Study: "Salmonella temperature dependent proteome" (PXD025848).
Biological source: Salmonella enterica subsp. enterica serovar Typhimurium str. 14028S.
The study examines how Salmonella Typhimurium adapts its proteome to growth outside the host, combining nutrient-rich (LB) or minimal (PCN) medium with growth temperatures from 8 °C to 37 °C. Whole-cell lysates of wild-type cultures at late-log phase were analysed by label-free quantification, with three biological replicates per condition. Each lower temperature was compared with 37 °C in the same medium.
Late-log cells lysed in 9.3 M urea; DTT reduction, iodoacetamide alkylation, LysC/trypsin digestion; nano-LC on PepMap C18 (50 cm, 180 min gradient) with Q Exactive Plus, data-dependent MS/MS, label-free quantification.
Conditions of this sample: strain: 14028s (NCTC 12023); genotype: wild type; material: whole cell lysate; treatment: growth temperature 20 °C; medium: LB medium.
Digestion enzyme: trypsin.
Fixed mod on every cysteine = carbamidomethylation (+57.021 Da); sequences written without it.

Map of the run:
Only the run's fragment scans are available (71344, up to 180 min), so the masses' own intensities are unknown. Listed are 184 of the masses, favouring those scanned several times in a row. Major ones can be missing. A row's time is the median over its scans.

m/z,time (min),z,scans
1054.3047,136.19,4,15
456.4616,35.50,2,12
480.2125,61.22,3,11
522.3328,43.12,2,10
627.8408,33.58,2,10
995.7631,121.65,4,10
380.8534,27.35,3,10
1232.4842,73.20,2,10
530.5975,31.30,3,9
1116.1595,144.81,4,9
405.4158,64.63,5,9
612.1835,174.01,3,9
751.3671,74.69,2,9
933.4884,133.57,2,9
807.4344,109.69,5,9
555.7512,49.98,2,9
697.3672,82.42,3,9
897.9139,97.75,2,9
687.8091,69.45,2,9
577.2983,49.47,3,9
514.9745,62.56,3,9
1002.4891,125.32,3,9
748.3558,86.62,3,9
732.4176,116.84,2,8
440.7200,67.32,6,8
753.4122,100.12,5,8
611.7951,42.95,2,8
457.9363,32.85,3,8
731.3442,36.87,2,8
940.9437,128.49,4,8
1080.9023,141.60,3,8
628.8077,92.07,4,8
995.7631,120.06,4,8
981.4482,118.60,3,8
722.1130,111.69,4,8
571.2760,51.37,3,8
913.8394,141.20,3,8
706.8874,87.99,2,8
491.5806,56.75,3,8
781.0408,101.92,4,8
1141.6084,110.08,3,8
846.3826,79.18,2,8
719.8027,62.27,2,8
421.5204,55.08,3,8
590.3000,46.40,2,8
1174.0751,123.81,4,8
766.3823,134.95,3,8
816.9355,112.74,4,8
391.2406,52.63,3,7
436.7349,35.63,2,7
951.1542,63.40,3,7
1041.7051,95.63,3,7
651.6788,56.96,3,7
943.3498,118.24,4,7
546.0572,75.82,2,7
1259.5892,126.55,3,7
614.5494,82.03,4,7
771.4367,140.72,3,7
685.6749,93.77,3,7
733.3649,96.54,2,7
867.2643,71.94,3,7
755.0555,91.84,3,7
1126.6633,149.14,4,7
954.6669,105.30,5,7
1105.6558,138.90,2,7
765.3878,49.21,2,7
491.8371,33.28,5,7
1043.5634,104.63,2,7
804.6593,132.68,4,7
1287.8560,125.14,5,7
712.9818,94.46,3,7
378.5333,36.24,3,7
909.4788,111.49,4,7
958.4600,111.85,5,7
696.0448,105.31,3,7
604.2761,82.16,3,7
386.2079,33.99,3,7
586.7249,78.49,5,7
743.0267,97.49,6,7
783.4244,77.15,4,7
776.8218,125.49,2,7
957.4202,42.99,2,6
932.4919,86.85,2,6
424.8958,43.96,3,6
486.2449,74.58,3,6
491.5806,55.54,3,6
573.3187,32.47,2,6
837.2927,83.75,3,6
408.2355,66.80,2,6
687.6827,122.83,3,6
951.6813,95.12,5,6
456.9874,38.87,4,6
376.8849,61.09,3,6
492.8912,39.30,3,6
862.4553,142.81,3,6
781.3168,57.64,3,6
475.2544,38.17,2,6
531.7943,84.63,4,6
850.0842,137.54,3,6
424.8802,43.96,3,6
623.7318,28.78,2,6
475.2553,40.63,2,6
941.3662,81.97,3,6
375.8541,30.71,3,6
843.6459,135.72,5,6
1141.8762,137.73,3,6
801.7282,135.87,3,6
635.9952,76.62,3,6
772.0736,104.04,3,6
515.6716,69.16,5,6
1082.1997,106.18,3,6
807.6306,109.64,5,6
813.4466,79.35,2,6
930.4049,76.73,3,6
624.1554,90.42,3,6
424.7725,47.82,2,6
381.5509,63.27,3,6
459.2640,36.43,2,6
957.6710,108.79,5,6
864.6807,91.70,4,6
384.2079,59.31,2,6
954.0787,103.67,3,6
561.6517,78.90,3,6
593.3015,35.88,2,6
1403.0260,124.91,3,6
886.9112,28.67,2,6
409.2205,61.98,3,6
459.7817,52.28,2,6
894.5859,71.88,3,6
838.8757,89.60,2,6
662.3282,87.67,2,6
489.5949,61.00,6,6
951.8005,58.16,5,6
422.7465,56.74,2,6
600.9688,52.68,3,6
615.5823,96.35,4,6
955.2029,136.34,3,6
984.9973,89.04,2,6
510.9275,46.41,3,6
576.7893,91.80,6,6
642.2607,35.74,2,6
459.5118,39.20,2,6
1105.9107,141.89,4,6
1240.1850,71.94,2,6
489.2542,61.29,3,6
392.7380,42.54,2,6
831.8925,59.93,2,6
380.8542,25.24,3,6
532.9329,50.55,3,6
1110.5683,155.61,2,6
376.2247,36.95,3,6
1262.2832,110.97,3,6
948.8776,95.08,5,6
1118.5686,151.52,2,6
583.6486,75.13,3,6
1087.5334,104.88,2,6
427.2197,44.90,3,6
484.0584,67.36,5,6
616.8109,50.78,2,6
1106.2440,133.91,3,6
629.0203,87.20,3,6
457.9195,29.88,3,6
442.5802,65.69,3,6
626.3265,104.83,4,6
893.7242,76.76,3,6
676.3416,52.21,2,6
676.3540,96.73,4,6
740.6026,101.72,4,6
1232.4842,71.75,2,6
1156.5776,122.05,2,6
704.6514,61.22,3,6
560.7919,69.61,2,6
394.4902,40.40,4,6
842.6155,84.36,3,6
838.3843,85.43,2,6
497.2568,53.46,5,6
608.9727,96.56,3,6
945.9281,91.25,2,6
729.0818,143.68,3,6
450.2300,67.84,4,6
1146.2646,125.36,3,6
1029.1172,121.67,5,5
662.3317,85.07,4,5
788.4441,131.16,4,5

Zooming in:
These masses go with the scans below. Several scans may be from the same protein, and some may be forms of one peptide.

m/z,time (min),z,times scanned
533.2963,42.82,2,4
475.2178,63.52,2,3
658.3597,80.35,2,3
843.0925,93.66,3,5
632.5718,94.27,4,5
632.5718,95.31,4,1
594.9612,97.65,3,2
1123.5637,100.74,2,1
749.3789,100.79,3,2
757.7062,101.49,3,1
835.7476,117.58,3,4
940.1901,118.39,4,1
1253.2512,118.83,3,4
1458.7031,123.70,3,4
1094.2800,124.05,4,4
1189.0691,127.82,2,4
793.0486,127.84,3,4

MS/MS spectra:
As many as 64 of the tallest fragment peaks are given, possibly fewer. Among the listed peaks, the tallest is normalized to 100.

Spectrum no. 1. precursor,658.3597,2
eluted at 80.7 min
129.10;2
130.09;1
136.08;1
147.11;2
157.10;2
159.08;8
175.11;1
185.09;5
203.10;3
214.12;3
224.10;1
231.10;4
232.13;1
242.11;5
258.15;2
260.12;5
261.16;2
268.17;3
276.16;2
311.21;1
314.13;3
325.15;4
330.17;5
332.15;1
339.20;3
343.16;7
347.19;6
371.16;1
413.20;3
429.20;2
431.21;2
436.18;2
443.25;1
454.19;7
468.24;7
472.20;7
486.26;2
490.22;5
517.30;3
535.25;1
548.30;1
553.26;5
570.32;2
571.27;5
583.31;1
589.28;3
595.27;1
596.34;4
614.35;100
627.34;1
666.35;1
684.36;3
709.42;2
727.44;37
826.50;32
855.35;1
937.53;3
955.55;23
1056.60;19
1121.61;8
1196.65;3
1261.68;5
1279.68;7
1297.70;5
Peptide: TGTTEVIPGLAEK 0.99
Source protein: Dipeptide transport protein (dppA, A0A0F6B8B4)
Identified fragments: {"129.10": "y1-18", "130.09": "y1-17", "147.11": "y1", "159.08": "b2", "175.11": "TT-28 internal", "185.09": "TT-18 internal", "203.10": "TT internal", "231.10": "TE internal", "232.13": "a3", "242.11": "b3-18", "258.15": "y2-18", "260.12": "b3", "268.17": "IPG internal", "276.16": "y2", "314.13": "TTE-18 internal", "330.17": "y3-17", "332.15": "TTE internal", "339.20": "PGLA internal", "343.16": "b4-18", "347.19": "y3", "431.21": "TTEV internal", "443.25": "y4-17", "468.24": "PGLAE internal", "472.20": "b5-18", "490.22": "b5", "517.30": "y5", "570.32": "y11-18^2", "571.27": "b6-18", "589.28": "b6", "596.34": "y6-18", "614.35": "y6", "684.36": "b7-18", "709.42": "y7-18", "727.44": "y7", "826.50": "y8", "937.53": "y9-18", "955.55": "y9", "1056.60": "y10", "1196.65": "y12-18"}

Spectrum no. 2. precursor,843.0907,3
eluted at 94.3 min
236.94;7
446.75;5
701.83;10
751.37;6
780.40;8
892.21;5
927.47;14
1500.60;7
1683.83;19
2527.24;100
Peptide: DFKPTRELNADDVVFSFDRQK 0.60
Source protein: Dipeptide transport protein (dppA, A0A0F6B8B4), if the peptide is right
Identified fragments: {"701.83": "b12^2", "751.37": "b13^2", "780.40": "y6", "927.47": "y7"}

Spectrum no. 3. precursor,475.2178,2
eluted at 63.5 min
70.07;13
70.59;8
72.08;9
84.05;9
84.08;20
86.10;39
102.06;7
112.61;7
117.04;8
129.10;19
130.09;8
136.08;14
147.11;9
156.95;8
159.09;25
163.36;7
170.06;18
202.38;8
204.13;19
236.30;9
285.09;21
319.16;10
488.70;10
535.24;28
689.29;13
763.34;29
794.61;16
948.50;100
Peptide: WDISEDGK 0.99
Source protein: Dipeptide transport protein (dppA, A0A0F6B8B4)
Identified fragments: {"84.05": "E-18 immonium", "84.08": "K-17 immonium", "86.10": "L/I immonium", "102.06": "E immonium", "129.10": "y1-18", "130.09": "y1-17", "147.11": "y1", "159.09": "W immonium", "204.13": "y2", "319.16": "y3", "535.24": "y5", "763.34": "y7"}

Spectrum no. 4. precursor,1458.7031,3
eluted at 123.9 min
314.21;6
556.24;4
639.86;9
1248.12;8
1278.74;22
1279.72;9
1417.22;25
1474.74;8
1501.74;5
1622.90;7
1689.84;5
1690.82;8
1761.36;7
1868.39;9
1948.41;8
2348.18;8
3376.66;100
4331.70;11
Peptide: TLVYCSEGSPEGFNPQLFTSGTTYDASSVPIYNRLVEFK 0.60
Source protein: Dipeptide transport protein (dppA, A0A0F6B8B4), if the peptide is right
Identified fragments: {"314.21": "b3", "639.86": "y10^2", "1248.12": "y22^2", "1278.74": "y10", "1417.22": "y25^2", "1622.90": "y14", "1761.36": "y32^2", "2348.18": "y21"}

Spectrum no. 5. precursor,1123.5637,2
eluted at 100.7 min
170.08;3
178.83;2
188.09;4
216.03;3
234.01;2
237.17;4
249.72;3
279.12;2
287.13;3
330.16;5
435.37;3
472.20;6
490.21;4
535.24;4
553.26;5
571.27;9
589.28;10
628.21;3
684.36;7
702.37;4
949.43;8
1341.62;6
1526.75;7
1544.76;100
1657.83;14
Against scan 1, this peptide measures about 930.41 Da heavier. The peaks in common include scan 1's b5 and b6. Moved by the same mass: scan 1's y6 to 1544.76 (y14 here), y7 to 1657.83 (y15 here).
Peptide: TGTTEVIPGLAEKWDISEDGK 0.90
Source protein: Dipeptide transport protein (dppA, A0A0F6B8B4)
Identified fragments: {"330.16": "TEV internal", "472.20": "b5-18", "490.21": "b5", "535.24": "y5", "571.27": "b6-18", "589.28": "b6", "684.36": "b7-18", "702.37": "b7", "949.43": "y8", "1526.75": "y14-18", "1544.76": "y14", "1657.83": "y15"}

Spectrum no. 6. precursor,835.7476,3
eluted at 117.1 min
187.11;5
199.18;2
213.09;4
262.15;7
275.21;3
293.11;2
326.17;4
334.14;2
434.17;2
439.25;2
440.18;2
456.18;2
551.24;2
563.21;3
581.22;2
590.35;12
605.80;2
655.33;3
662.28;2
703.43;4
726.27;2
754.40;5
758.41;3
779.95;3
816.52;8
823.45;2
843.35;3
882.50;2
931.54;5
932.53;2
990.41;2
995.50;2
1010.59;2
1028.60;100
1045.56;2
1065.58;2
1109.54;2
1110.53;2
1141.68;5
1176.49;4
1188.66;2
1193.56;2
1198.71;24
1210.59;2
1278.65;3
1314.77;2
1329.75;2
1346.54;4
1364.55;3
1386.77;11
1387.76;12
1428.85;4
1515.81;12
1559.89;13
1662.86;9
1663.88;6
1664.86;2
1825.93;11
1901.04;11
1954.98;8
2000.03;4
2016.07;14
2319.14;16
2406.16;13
Peptide: VSGGSYEYFEGMGLPDLISEVKK 0.99
Source protein: Dipeptide transport protein (dppA, A0A0F6B8B4)
Identified fragments: {"187.11": "b2", "213.09": "PD internal", "275.21": "y2", "293.11": "YE internal", "326.17": "LPD internal", "334.14": "FEG internal", "439.25": "LPDL internal", "440.18": "EYF internal", "456.18": "YEY internal", "551.24": "b6", "590.35": "y5", "655.33": "PDLISE internal", "662.28": "b7-18", "703.43": "y6", "758.41": "y14^2", "816.52": "y7", "843.35": "b8", "931.54": "y8", "990.41": "b9", "1010.59": "y9-18", "1028.60": "y9", "1141.68": "y10", "1176.49": "b11", "1198.71": "y11", "1329.75": "y12", "1346.54": "b13-18", "1364.55": "b13", "1386.77": "y13", "1387.76": "y13 13C", "1515.81": "y14", "1662.86": "y15", "1825.93": "y16", "1954.98": "y17", "2319.14": "y21", "2406.16": "y22"}

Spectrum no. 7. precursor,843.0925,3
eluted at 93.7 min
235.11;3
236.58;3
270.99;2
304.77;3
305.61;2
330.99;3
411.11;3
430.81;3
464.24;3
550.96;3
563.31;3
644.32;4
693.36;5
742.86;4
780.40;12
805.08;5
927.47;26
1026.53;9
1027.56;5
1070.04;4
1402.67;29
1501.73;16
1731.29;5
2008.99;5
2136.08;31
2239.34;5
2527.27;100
Peptide: DFKPTRELNADDVVFSFDRQK 0.90
Source protein: Dipeptide transport protein (dppA, A0A0F6B8B4)
Identified fragments: {"235.11": "a2", "464.24": "y7^2", "563.31": "y9^2", "644.32": "b11^2", "693.36": "y5", "742.86": "b13-17^2", "780.40": "y6", "927.47": "y7", "1026.53": "y8", "1402.67": "b12", "1501.73": "b13", "2527.27": "p"}

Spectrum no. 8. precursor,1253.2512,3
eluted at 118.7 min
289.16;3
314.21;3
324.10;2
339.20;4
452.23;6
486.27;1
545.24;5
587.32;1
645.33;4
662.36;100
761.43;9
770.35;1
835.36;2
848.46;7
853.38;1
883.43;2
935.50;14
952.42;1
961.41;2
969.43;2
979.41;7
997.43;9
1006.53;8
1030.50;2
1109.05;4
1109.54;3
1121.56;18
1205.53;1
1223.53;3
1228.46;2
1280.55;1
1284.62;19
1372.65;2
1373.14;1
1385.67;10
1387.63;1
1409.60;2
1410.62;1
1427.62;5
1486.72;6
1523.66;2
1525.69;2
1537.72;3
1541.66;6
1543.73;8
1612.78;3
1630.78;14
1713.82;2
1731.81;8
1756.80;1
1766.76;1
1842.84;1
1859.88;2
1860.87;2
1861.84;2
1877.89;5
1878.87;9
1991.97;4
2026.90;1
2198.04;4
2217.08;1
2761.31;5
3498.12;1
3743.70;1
Peptide: TLVYCSEGSPEGFNPQLFTSGTTYDASSVPIYNR 0.99
Source protein: Dipeptide transport protein (dppA, A0A0F6B8B4)
Identified fragments: {"289.16": "y2", "314.21": "b3", "324.10": "YC internal", "339.20": "PQL internal", "452.23": "y3", "486.27": "PQLF internal", "545.24": "PEGFN internal", "587.32": "PQLFT internal", "645.33": "y5-17", "662.36": "y5", "761.43": "y6", "835.36": "b7-18", "848.46": "y7", "853.38": "b7", "935.50": "y8", "969.43": "a9", "979.41": "b9-18", "997.43": "b9", "1006.53": "y9", "1109.05": "y20^2", "1121.56": "y10", "1205.53": "b11-18", "1223.53": "b11", "1280.55": "b12", "1284.62": "y11", "1372.65": "y25-17^2", "1385.67": "y12", "1409.60": "b13-18", "1427.62": "b13", "1486.72": "y13", "1523.66": "b14-18", "1541.66": "b14", "1543.73": "y14", "1612.78": "y15-18", "1630.78": "y15", "1713.82": "y16-18", "1731.81": "y16", "1766.76": "b16", "1860.87": "y17-18", "1861.84": "b17-18", "1878.87": "y17", "1991.97": "y18", "2026.90": "b18", "2217.08": "y20", "2761.31": "y25"}

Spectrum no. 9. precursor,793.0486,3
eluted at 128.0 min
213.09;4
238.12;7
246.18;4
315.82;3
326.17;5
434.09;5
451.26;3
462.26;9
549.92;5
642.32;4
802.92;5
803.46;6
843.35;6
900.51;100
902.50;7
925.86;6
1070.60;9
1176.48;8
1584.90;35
Compared with scan 6, this peptide measures about 128.10 Da lighter. Shared peaks include scan 6's b8 and b11. Shifted by that mass: that scan's y5 to 462.26 (y4 here), y8 to 803.46 (y7 here), y9 to 900.51 (y8 here), y11 to 1070.60 (y10 here).
Peptide: VSGGSYEYFEGMGLPDLISEVK 0.90
Source protein: Dipeptide transport protein (dppA, A0A0F6B8B4)
Identified fragments: {"213.09": "PD internal", "246.18": "y2", "326.17": "LPD internal", "462.26": "y4", "803.46": "y7", "843.35": "b8", "900.51": "y8", "1070.60": "y10", "1176.48": "b11"}

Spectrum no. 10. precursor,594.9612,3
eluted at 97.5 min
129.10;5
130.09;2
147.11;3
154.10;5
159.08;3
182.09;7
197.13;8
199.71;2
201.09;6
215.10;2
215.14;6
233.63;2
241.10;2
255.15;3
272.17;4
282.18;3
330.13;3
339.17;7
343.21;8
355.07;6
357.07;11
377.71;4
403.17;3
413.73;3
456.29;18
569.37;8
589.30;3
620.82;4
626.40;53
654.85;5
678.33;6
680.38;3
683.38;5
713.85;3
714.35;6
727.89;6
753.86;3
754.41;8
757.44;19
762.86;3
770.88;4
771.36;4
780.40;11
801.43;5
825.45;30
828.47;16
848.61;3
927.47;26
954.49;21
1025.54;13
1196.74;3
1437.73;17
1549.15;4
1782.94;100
Peptide: ELNADDVVFSFDRQK 0.90
Source protein: Dipeptide transport protein (dppA, A0A0F6B8B4)
Identified fragments: {"129.10": "y1-18", "130.09": "y1-17", "147.11": "y1", "215.14": "a2", "339.17": "b3-18", "620.82": "y10^2", "678.33": "y11^2", "713.85": "y12^2", "770.88": "y13^2", "780.40": "y6", "927.47": "y7"}
Likely co-fragmented peptide: SADKAPLAAEAMGIIAPR (3+, m/z 594.66): b2 159.08, y2 272.17, y3 343.21, y4 456.29, y6 626.40, b7 683.38, b8 754.41, y7 757.44, b9 825.45, y8 828.47, b10 954.49

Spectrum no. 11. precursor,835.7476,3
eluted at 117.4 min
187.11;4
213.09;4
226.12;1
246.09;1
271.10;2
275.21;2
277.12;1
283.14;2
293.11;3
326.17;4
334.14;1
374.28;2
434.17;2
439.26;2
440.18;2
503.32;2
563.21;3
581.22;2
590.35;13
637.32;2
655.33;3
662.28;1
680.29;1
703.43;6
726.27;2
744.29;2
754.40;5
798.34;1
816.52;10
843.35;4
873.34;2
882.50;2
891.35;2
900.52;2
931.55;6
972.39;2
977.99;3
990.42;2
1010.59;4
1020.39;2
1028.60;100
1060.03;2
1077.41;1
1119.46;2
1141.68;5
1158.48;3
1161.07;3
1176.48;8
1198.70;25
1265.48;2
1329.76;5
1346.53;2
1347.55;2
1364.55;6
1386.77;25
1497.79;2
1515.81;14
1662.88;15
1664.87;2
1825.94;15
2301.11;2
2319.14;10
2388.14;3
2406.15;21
Same precursor as scan 6 and at about the same time. Recurring here: scan 6's y9, y10, y11, y13, y14, y15, y16 and y22.
Peptide: VSGGSYEYFEGMGLPDLISEVKK 0.99
Source protein: Dipeptide transport protein (dppA, A0A0F6B8B4)
Identified fragments: {"187.11": "b2", "213.09": "PD internal", "226.12": "b3-18", "246.09": "GMG internal", "275.21": "y2", "277.12": "FE internal", "283.14": "b4-18", "293.11": "YE internal", "326.17": "LPD internal", "334.14": "FEG internal", "374.28": "y3", "439.26": "LPDL internal", "440.18": "EYF internal", "503.32": "y4", "590.35": "y5", "655.33": "PDLISE internal", "662.28": "b7-18", "680.29": "b7", "703.43": "y6", "816.52": "y7", "843.35": "b8", "931.55": "y8", "977.99": "y17^2", "990.42": "b9", "1010.59": "y9-18", "1028.60": "y9", "1119.46": "b10", "1141.68": "y10", "1158.48": "b11-18", "1176.48": "b11", "1198.70": "y11", "1346.53": "b13-18", "1364.55": "b13", "1386.77": "y13", "1497.79": "y14-18", "1515.81": "y14", "1662.88": "y15", "1825.94": "y16", "2301.11": "y21-18", "2388.14": "y22-18", "2406.15": "y22"}

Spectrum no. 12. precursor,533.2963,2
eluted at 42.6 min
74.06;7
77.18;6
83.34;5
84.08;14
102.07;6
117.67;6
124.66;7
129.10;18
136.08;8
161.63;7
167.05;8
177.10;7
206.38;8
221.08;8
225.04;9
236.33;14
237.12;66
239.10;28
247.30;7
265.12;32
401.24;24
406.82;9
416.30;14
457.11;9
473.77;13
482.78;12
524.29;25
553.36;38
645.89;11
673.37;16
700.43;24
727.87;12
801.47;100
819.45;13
Peptide: TYTFHLRK 0.99
Source protein: Dipeptide transport protein (dppA, A0A0F6B8B4)
Identified fragments: {"74.06": "a1", "84.08": "K-17 immonium", "129.10": "y1-18", "136.08": "Y immonium", "237.12": "a2", "265.12": "b2", "401.24": "y6^2", "416.30": "y3", "473.77": "y7-18^2", "482.78": "y7^2", "524.29": "p-18^2", "553.36": "y4", "700.43": "y5", "801.47": "y6"}

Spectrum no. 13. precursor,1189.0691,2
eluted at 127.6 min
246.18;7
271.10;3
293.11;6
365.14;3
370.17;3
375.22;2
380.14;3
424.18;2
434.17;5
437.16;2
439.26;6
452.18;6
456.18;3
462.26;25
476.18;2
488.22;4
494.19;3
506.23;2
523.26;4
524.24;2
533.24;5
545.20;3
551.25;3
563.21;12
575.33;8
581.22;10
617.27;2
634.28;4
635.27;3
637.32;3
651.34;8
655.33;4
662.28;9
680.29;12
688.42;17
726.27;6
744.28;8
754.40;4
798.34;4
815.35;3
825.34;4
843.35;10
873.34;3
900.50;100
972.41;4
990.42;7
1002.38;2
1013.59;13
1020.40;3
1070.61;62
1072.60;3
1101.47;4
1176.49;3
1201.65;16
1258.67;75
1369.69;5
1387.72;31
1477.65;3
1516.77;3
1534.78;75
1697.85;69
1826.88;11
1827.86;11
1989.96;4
Same neutral mass as scan 9, at another charge and at about the same time. Shared peaks include scan 9's b8, b11, y2, y4, y8 and y10.
Peptide: VSGGSYEYFEGMGLPDLISEVK 0.99
Source protein: Dipeptide transport protein (dppA, A0A0F6B8B4)
Identified fragments: {"246.18": "y2", "293.11": "YE internal", "365.14": "GGSY internal", "370.17": "b5-18", "375.22": "y3", "380.14": "SYE internal", "437.16": "GSYE internal", "439.26": "LPDL internal", "456.18": "YEY internal", "462.26": "y4", "523.26": "a6", "533.24": "b6-18", "551.25": "b6", "575.33": "y5", "662.28": "b7-18", "680.29": "b7", "688.42": "y6", "825.34": "b8-18", "843.35": "b8", "900.50": "y8", "972.41": "b9-18", "990.42": "b9", "1013.59": "y9", "1070.61": "y10", "1101.47": "b10-18", "1176.49": "b11", "1201.65": "y11", "1258.67": "y12", "1369.69": "y13-18", "1387.72": "y13", "1477.65": "b14", "1516.77": "y14-18", "1534.78": "y14", "1697.85": "y15", "1826.88": "y16", "1989.96": "y17"}

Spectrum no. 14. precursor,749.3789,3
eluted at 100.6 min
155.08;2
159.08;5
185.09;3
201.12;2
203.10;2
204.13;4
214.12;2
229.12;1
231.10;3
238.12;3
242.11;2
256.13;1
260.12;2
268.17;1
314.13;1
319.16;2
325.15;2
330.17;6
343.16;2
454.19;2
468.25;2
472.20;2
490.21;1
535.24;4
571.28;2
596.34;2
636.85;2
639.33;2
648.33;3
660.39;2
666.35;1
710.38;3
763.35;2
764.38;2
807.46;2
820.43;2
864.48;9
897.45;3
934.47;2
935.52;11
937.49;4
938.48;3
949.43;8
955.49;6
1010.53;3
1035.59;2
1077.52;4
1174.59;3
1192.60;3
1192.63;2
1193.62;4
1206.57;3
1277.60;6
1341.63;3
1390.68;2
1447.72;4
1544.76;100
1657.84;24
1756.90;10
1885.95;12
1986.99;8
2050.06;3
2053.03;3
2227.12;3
Same neutral mass as scan 5, in a different charge state and at about the same time. The peaks in common include scan 5's b5, y5, y8, y14 and y15.
Peptide: TGTTEVIPGLAEKWDISEDGK 0.99
Source protein: Dipeptide transport protein (dppA, A0A0F6B8B4)
Identified fragments: {"155.08": "PG internal", "159.08": "b2", "185.09": "TT-18 internal", "203.10": "TT internal", "204.13": "y2", "229.12": "EV internal", "231.10": "TE internal", "242.11": "b3-18", "260.12": "b3", "268.17": "IPG internal", "319.16": "y3", "330.17": "TEV internal", "343.16": "b4-18", "468.25": "PGLAE internal", "472.20": "b5-18", "490.21": "b5", "535.24": "y5", "571.28": "b6-18", "596.34": "PGLAEK internal", "648.33": "y6", "763.35": "y7", "764.38": "y14-17^2", "820.43": "y15-18^2", "934.47": "y17-18^2", "949.43": "y8", "955.49": "b18-18^2", "1077.52": "y9", "1206.57": "y10", "1277.60": "y11", "1390.68": "y12", "1447.72": "y13", "1544.76": "y14", "1657.84": "y15", "1756.90": "y16", "1885.95": "y17", "1986.99": "y18"}
Likely co-fragmented peptide: SLTSHLASGTPGTVAGFSLALEK (3+, m/z 748.74): b2 201.12, y6 660.39, y7 807.46, y8 864.48, y9 935.52

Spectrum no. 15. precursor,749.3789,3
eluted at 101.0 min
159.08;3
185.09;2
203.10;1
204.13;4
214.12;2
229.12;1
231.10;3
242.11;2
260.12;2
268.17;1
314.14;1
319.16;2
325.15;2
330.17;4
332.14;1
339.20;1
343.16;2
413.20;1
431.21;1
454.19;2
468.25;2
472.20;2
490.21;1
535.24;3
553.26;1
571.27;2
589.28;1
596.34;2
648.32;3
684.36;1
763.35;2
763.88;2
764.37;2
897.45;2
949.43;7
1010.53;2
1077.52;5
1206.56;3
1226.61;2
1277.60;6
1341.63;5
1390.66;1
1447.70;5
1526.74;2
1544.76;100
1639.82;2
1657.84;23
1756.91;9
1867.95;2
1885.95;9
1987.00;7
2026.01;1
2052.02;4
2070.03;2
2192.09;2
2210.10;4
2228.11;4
Same precursor as scan 14 and at about the same time. The peaks in common include that scan's y10, y11, y13, y14, y15, y16, y17 and y18.
Peptide: TGTTEVIPGLAEKWDISEDGK 0.99
Source protein: Dipeptide transport protein (dppA, A0A0F6B8B4)
Identified fragments: {"159.08": "b2", "185.09": "TT-18 internal", "203.10": "TT internal", "204.13": "y2", "229.12": "EV internal", "231.10": "TE internal", "242.11": "b3-18", "260.12": "b3", "268.17": "IPG internal", "314.14": "TTE-18 internal", "319.16": "y3", "330.17": "TEV internal", "332.14": "TTE internal", "339.20": "PGLA internal", "343.16": "b4-18", "431.21": "TTEV internal", "468.25": "PGLAE internal", "472.20": "b5-18", "490.21": "b5", "535.24": "y5", "571.27": "b6-18", "589.28": "b6", "596.34": "PGLAEK internal", "648.32": "y6", "684.36": "b7-18", "763.35": "y7", "763.88": "y14-18^2", "764.37": "y14-17^2", "949.43": "y8", "1077.52": "y9", "1206.56": "y10", "1277.60": "y11", "1447.70": "y13", "1526.74": "y14-18", "1544.76": "y14", "1639.82": "y15-18", "1657.84": "y15", "1756.91": "y16", "1867.95": "y17-18", "1885.95": "y17", "1987.00": "y18", "2070.03": "y19-18"}

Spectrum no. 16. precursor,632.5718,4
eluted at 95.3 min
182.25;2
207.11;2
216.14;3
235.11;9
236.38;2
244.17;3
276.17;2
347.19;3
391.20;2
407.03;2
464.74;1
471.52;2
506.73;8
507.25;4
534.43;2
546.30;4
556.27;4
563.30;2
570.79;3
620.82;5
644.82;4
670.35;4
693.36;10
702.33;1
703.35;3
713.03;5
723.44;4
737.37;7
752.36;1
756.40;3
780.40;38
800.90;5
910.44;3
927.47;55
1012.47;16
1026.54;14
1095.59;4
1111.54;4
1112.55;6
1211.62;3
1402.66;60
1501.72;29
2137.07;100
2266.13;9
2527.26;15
The same neutral mass as scan 7, in a different charge state, but 2 min later. Recurring here: that scan's b12, b13, y5, y6, y7, y8 and y9^2.
Peptide: DFKPTRELNADDVVFSFDRQK 0.90
Source protein: Dipeptide transport protein (dppA, A0A0F6B8B4)
Identified fragments: {"216.14": "y3^2", "235.11": "a2", "276.17": "FK internal", "347.19": "y5^2", "391.20": "b3", "546.30": "y4", "563.30": "y9^2", "620.82": "y10^2", "693.36": "y5", "713.03": "y18^3", "780.40": "y6", "800.90": "b14^2", "910.44": "y7-17", "927.47": "y7", "1026.54": "y8", "1402.66": "b12", "1501.72": "b13", "2137.07": "y18", "2527.26": "p"}

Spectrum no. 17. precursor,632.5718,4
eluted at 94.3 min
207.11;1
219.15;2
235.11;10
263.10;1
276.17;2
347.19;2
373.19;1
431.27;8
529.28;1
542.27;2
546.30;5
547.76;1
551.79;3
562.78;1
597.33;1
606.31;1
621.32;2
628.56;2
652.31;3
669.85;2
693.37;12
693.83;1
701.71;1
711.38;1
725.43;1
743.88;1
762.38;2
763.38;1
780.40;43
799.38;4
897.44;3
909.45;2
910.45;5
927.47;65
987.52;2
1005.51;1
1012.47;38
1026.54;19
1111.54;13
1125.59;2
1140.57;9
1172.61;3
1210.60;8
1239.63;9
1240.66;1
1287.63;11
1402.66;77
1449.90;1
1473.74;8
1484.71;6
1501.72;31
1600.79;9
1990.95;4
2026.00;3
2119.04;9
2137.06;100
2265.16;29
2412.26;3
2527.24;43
Same precursor as scan 16. The peaks in common include that scan's b13, y4, y5, y5^2, y6, y7, y8 and y18.
Peptide: DFKPTRELNADDVVFSFDRQK 0.99
Source protein: Dipeptide transport protein (dppA, A0A0F6B8B4)
Identified fragments: {"235.11": "a2", "263.10": "b2", "276.17": "FK internal", "347.19": "y5^2", "373.19": "b3-18", "431.27": "y3", "529.28": "y4-17", "546.30": "y4", "597.33": "PTREL internal", "693.37": "y5", "711.38": "PTRELN internal", "762.38": "y6-18", "763.38": "y6-17", "780.40": "y6", "909.45": "y7-18", "910.45": "y7-17", "927.47": "y7", "987.52": "b8", "1026.54": "y8", "1172.61": "b10", "1287.63": "b11", "1402.66": "b12", "1473.74": "a13", "1484.71": "b13-17", "1501.72": "b13", "1600.79": "b14", "2119.04": "y18-18", "2137.06": "y18", "2265.16": "y19", "2527.24": "p"}

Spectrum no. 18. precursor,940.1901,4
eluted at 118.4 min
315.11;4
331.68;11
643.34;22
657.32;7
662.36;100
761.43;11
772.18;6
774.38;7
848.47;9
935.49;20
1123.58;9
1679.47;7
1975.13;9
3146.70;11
The same neutral mass as scan 8, in a different charge state and at about the same time. The peaks in common include scan 8's y5, y6, y7 and y8.
Peptide: TLVYCSEGSPEGFNPQLFTSGTTYDASSVPIYNR 0.60
Source protein: Dipeptide transport protein (dppA, A0A0F6B8B4), if the peptide is right
Identified fragments: {"331.68": "y5^2", "662.36": "y5", "761.43": "y6", "848.47": "y7", "935.49": "y8"}

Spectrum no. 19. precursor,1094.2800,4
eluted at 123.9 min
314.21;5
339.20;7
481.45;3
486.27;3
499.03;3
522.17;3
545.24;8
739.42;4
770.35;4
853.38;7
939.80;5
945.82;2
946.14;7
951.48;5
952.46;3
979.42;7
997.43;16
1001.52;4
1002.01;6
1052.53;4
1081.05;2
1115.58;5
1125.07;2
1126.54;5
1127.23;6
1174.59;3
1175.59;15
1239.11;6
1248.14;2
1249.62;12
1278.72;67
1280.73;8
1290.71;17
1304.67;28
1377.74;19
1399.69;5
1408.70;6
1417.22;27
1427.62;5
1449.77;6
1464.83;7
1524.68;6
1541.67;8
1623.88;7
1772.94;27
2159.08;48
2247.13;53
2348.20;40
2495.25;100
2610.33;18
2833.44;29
Compared with scan 8, the neutral mass is about 616.36 Da heavier. Shared peaks include that scan's b3, b7, b9, b13 and b14. Shifted by that mass: scan 8's y5 to 1278.72 (y10 here), y7 to 1464.83 (y12 here), y15 to 2247.13 (y20 here), y16 to 2348.20 (y21 here), y17 to 2495.25 (y22 here).
Peptide: TLVYCSEGSPEGFNPQLFTSGTTYDASSVPIYNRLVEFK 0.90
Source protein: Dipeptide transport protein (dppA, A0A0F6B8B4)
Identified fragments: {"314.21": "b3", "339.20": "PQL internal", "486.27": "PQLF internal", "545.24": "PEGFN internal", "853.38": "b7", "979.42": "b9-18", "997.43": "b9", "1001.52": "y17^2", "1174.59": "y21^2", "1239.11": "y22-18^2", "1248.14": "y22^2", "1278.72": "y10", "1304.67": "y23^2", "1408.70": "y25-17^2", "1417.22": "y25^2", "1427.62": "b13", "1464.83": "y12", "1541.67": "b14", "2247.13": "y20", "2348.20": "y21", "2495.25": "y22", "2833.44": "y25"}

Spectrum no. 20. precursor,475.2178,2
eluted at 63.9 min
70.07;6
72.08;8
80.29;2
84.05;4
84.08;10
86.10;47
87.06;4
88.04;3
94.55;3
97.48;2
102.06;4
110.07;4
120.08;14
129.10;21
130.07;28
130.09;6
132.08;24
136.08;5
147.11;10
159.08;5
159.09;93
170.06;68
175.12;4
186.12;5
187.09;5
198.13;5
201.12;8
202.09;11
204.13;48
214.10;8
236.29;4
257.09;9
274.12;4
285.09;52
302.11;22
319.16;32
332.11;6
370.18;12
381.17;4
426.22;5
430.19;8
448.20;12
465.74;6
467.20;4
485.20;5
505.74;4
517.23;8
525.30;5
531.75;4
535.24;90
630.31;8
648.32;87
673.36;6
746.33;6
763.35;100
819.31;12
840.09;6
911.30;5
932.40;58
Same precursor as scan 3 and at about the same time. Shared peaks include scan 3's y1, y2, y3, y5 and y7.
Peptide: WDISEDGK 0.99
Source protein: Dipeptide transport protein (dppA, A0A0F6B8B4)
Identified fragments: {"84.05": "E-18 immonium", "84.08": "K-17 immonium", "86.10": "L/I immonium", "88.04": "D immonium", "102.06": "E immonium", "129.10": "y1-18", "130.09": "y1-17", "147.11": "y1", "159.09": "W immonium", "186.12": "y2-18", "201.12": "IS internal", "204.13": "y2", "274.12": "a2", "302.11": "b2", "319.16": "y3", "332.11": "SED internal", "430.19": "y4-18", "448.20": "y4", "517.23": "y5-18", "535.24": "y5", "630.31": "y6-18", "648.32": "y6", "763.35": "y7"}

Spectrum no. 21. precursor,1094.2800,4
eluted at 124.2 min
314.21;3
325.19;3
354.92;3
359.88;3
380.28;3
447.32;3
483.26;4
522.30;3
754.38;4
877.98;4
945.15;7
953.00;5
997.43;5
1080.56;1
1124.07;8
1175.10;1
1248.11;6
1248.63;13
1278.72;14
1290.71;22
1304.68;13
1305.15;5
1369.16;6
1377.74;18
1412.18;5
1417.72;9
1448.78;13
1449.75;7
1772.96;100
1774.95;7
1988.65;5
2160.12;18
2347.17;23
Same precursor as scan 19 and at about the same time. The peaks in common include scan 19's b3, b9, y10, y22^2 and y23^2.
Peptide: TLVYCSEGSPEGFNPQLFTSGTTYDASSVPIYNRLVEFK 0.60
Source protein: Dipeptide transport protein (dppA, A0A0F6B8B4), if the peptide is right
Identified fragments: {"314.21": "b3", "522.30": "y4", "945.15": "y25^3", "997.43": "b9", "1080.56": "y19^2", "1124.07": "y20^2", "1248.11": "y22^2", "1278.72": "y10", "1304.68": "y23^2", "2160.12": "y19"}
Likely co-fragmented peptide: AIVMPNLASPITTVDAAIAYR (2+, m/z 1094.10): y12 1290.71, y13 1377.74, y14 1448.78, y17 1772.96

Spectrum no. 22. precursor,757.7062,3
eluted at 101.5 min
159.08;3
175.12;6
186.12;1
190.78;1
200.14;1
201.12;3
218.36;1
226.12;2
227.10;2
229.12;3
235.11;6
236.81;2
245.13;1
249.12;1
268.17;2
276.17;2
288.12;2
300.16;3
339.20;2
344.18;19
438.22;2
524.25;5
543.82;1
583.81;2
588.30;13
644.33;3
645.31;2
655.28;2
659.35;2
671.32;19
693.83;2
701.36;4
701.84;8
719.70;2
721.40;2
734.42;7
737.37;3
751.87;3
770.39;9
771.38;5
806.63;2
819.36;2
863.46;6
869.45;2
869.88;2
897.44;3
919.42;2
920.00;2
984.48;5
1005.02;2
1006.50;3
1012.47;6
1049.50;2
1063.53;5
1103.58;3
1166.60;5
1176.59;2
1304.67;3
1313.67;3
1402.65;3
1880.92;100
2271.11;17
Compared with scan 7, this peptide measures about 256.16 Da lighter. The peaks in common include scan 7's b11^2 and b12. Shifted by that mass: that scan's y6 to 524.25 (y4 here), y7 to 671.32 (y5 here), y8 to 770.39 (y6 here).
Peptide: DFKPTRELNADDVVFSFDR 0.90
Source protein: Dipeptide transport protein (dppA, A0A0F6B8B4)
Identified fragments: {"175.12": "y1", "235.11": "a2", "276.17": "FK internal", "524.25": "y4", "644.33": "b11^2", "671.32": "y5", "701.84": "b12^2", "770.39": "y6", "869.45": "y7", "984.48": "y8", "1005.02": "y17^2", "1402.65": "b12", "1880.92": "y16", "2271.11": "p"}

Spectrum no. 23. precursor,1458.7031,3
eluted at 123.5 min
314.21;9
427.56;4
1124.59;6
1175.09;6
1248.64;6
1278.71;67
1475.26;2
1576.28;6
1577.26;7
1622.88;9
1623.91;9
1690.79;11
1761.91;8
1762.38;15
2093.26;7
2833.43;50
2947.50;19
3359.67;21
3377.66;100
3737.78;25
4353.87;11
Same neutral mass as scan 19, in a different charge state and at about the same time. Recurring here: that scan's b3, y10 and y25.
Peptide: TLVYCSEGSPEGFNPQLFTSGTTYDASSVPIYNRLVEFK 0.60
Source protein: Dipeptide transport protein (dppA, A0A0F6B8B4), if the peptide is right
Identified fragments: {"314.21": "b3", "1278.71": "y10", "1576.28": "y28^2", "1622.88": "y14", "2833.43": "y25", "3359.67": "y30-18", "3377.66": "y30", "3737.78": "y34"}

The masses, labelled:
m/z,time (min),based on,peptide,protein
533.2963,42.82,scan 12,TYTFHLRK,dppA
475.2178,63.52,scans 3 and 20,WDISEDGK,dppA
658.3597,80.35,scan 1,TGTTEVIPGLAEK,dppA
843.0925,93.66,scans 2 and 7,DFKPTRELNADDVVFSFDRQK,dppA
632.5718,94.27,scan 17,DFKPTRELNADDVVFSFDRQK,dppA
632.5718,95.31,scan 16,DFKPTRELNADDVVFSFDRQK,dppA
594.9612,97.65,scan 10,ELNADDVVFSFDRQK,dppA
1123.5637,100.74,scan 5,TGTTEVIPGLAEKWDISEDGK,dppA
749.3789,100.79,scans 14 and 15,TGTTEVIPGLAEKWDISEDGK,dppA
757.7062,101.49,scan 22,DFKPTRELNADDVVFSFDR,dppA
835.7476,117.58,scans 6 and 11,VSGGSYEYFEGMGLPDLISEVKK,dppA
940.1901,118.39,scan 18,TLVYCSEGSPEGFNPQLFTSGTTYDASSVPIYNR (uncertain),"dppA, if the peptide is right"
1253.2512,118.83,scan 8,TLVYCSEGSPEGFNPQLFTSGTTYDASSVPIYNR,dppA
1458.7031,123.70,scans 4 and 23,TLVYCSEGSPEGFNPQLFTSGTTYDASSVPIYNRLVEFK (uncertain),"dppA, if the peptide is right"
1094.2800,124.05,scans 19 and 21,TLVYCSEGSPEGFNPQLFTSGTTYDASSVPIYNRLVEFK,dppA
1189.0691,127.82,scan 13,VSGGSYEYFEGMGLPDLISEVK,dppA
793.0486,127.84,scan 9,VSGGSYEYFEGMGLPDLISEVK,dppA

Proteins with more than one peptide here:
- Scans 1, 3, 5, 6, 7, 8, 9, 10, 11, 12, 13, 14, 15, 16, 17, 19, 20 and 22: 11 peptides of Dipeptide transport protein (dppA, A0A0F6B8B4). These scans cover residues 30-97, 106-126 and 135-157 of its 535 residues. Scans 2, 4, 18, 21 and 23 may belong here too.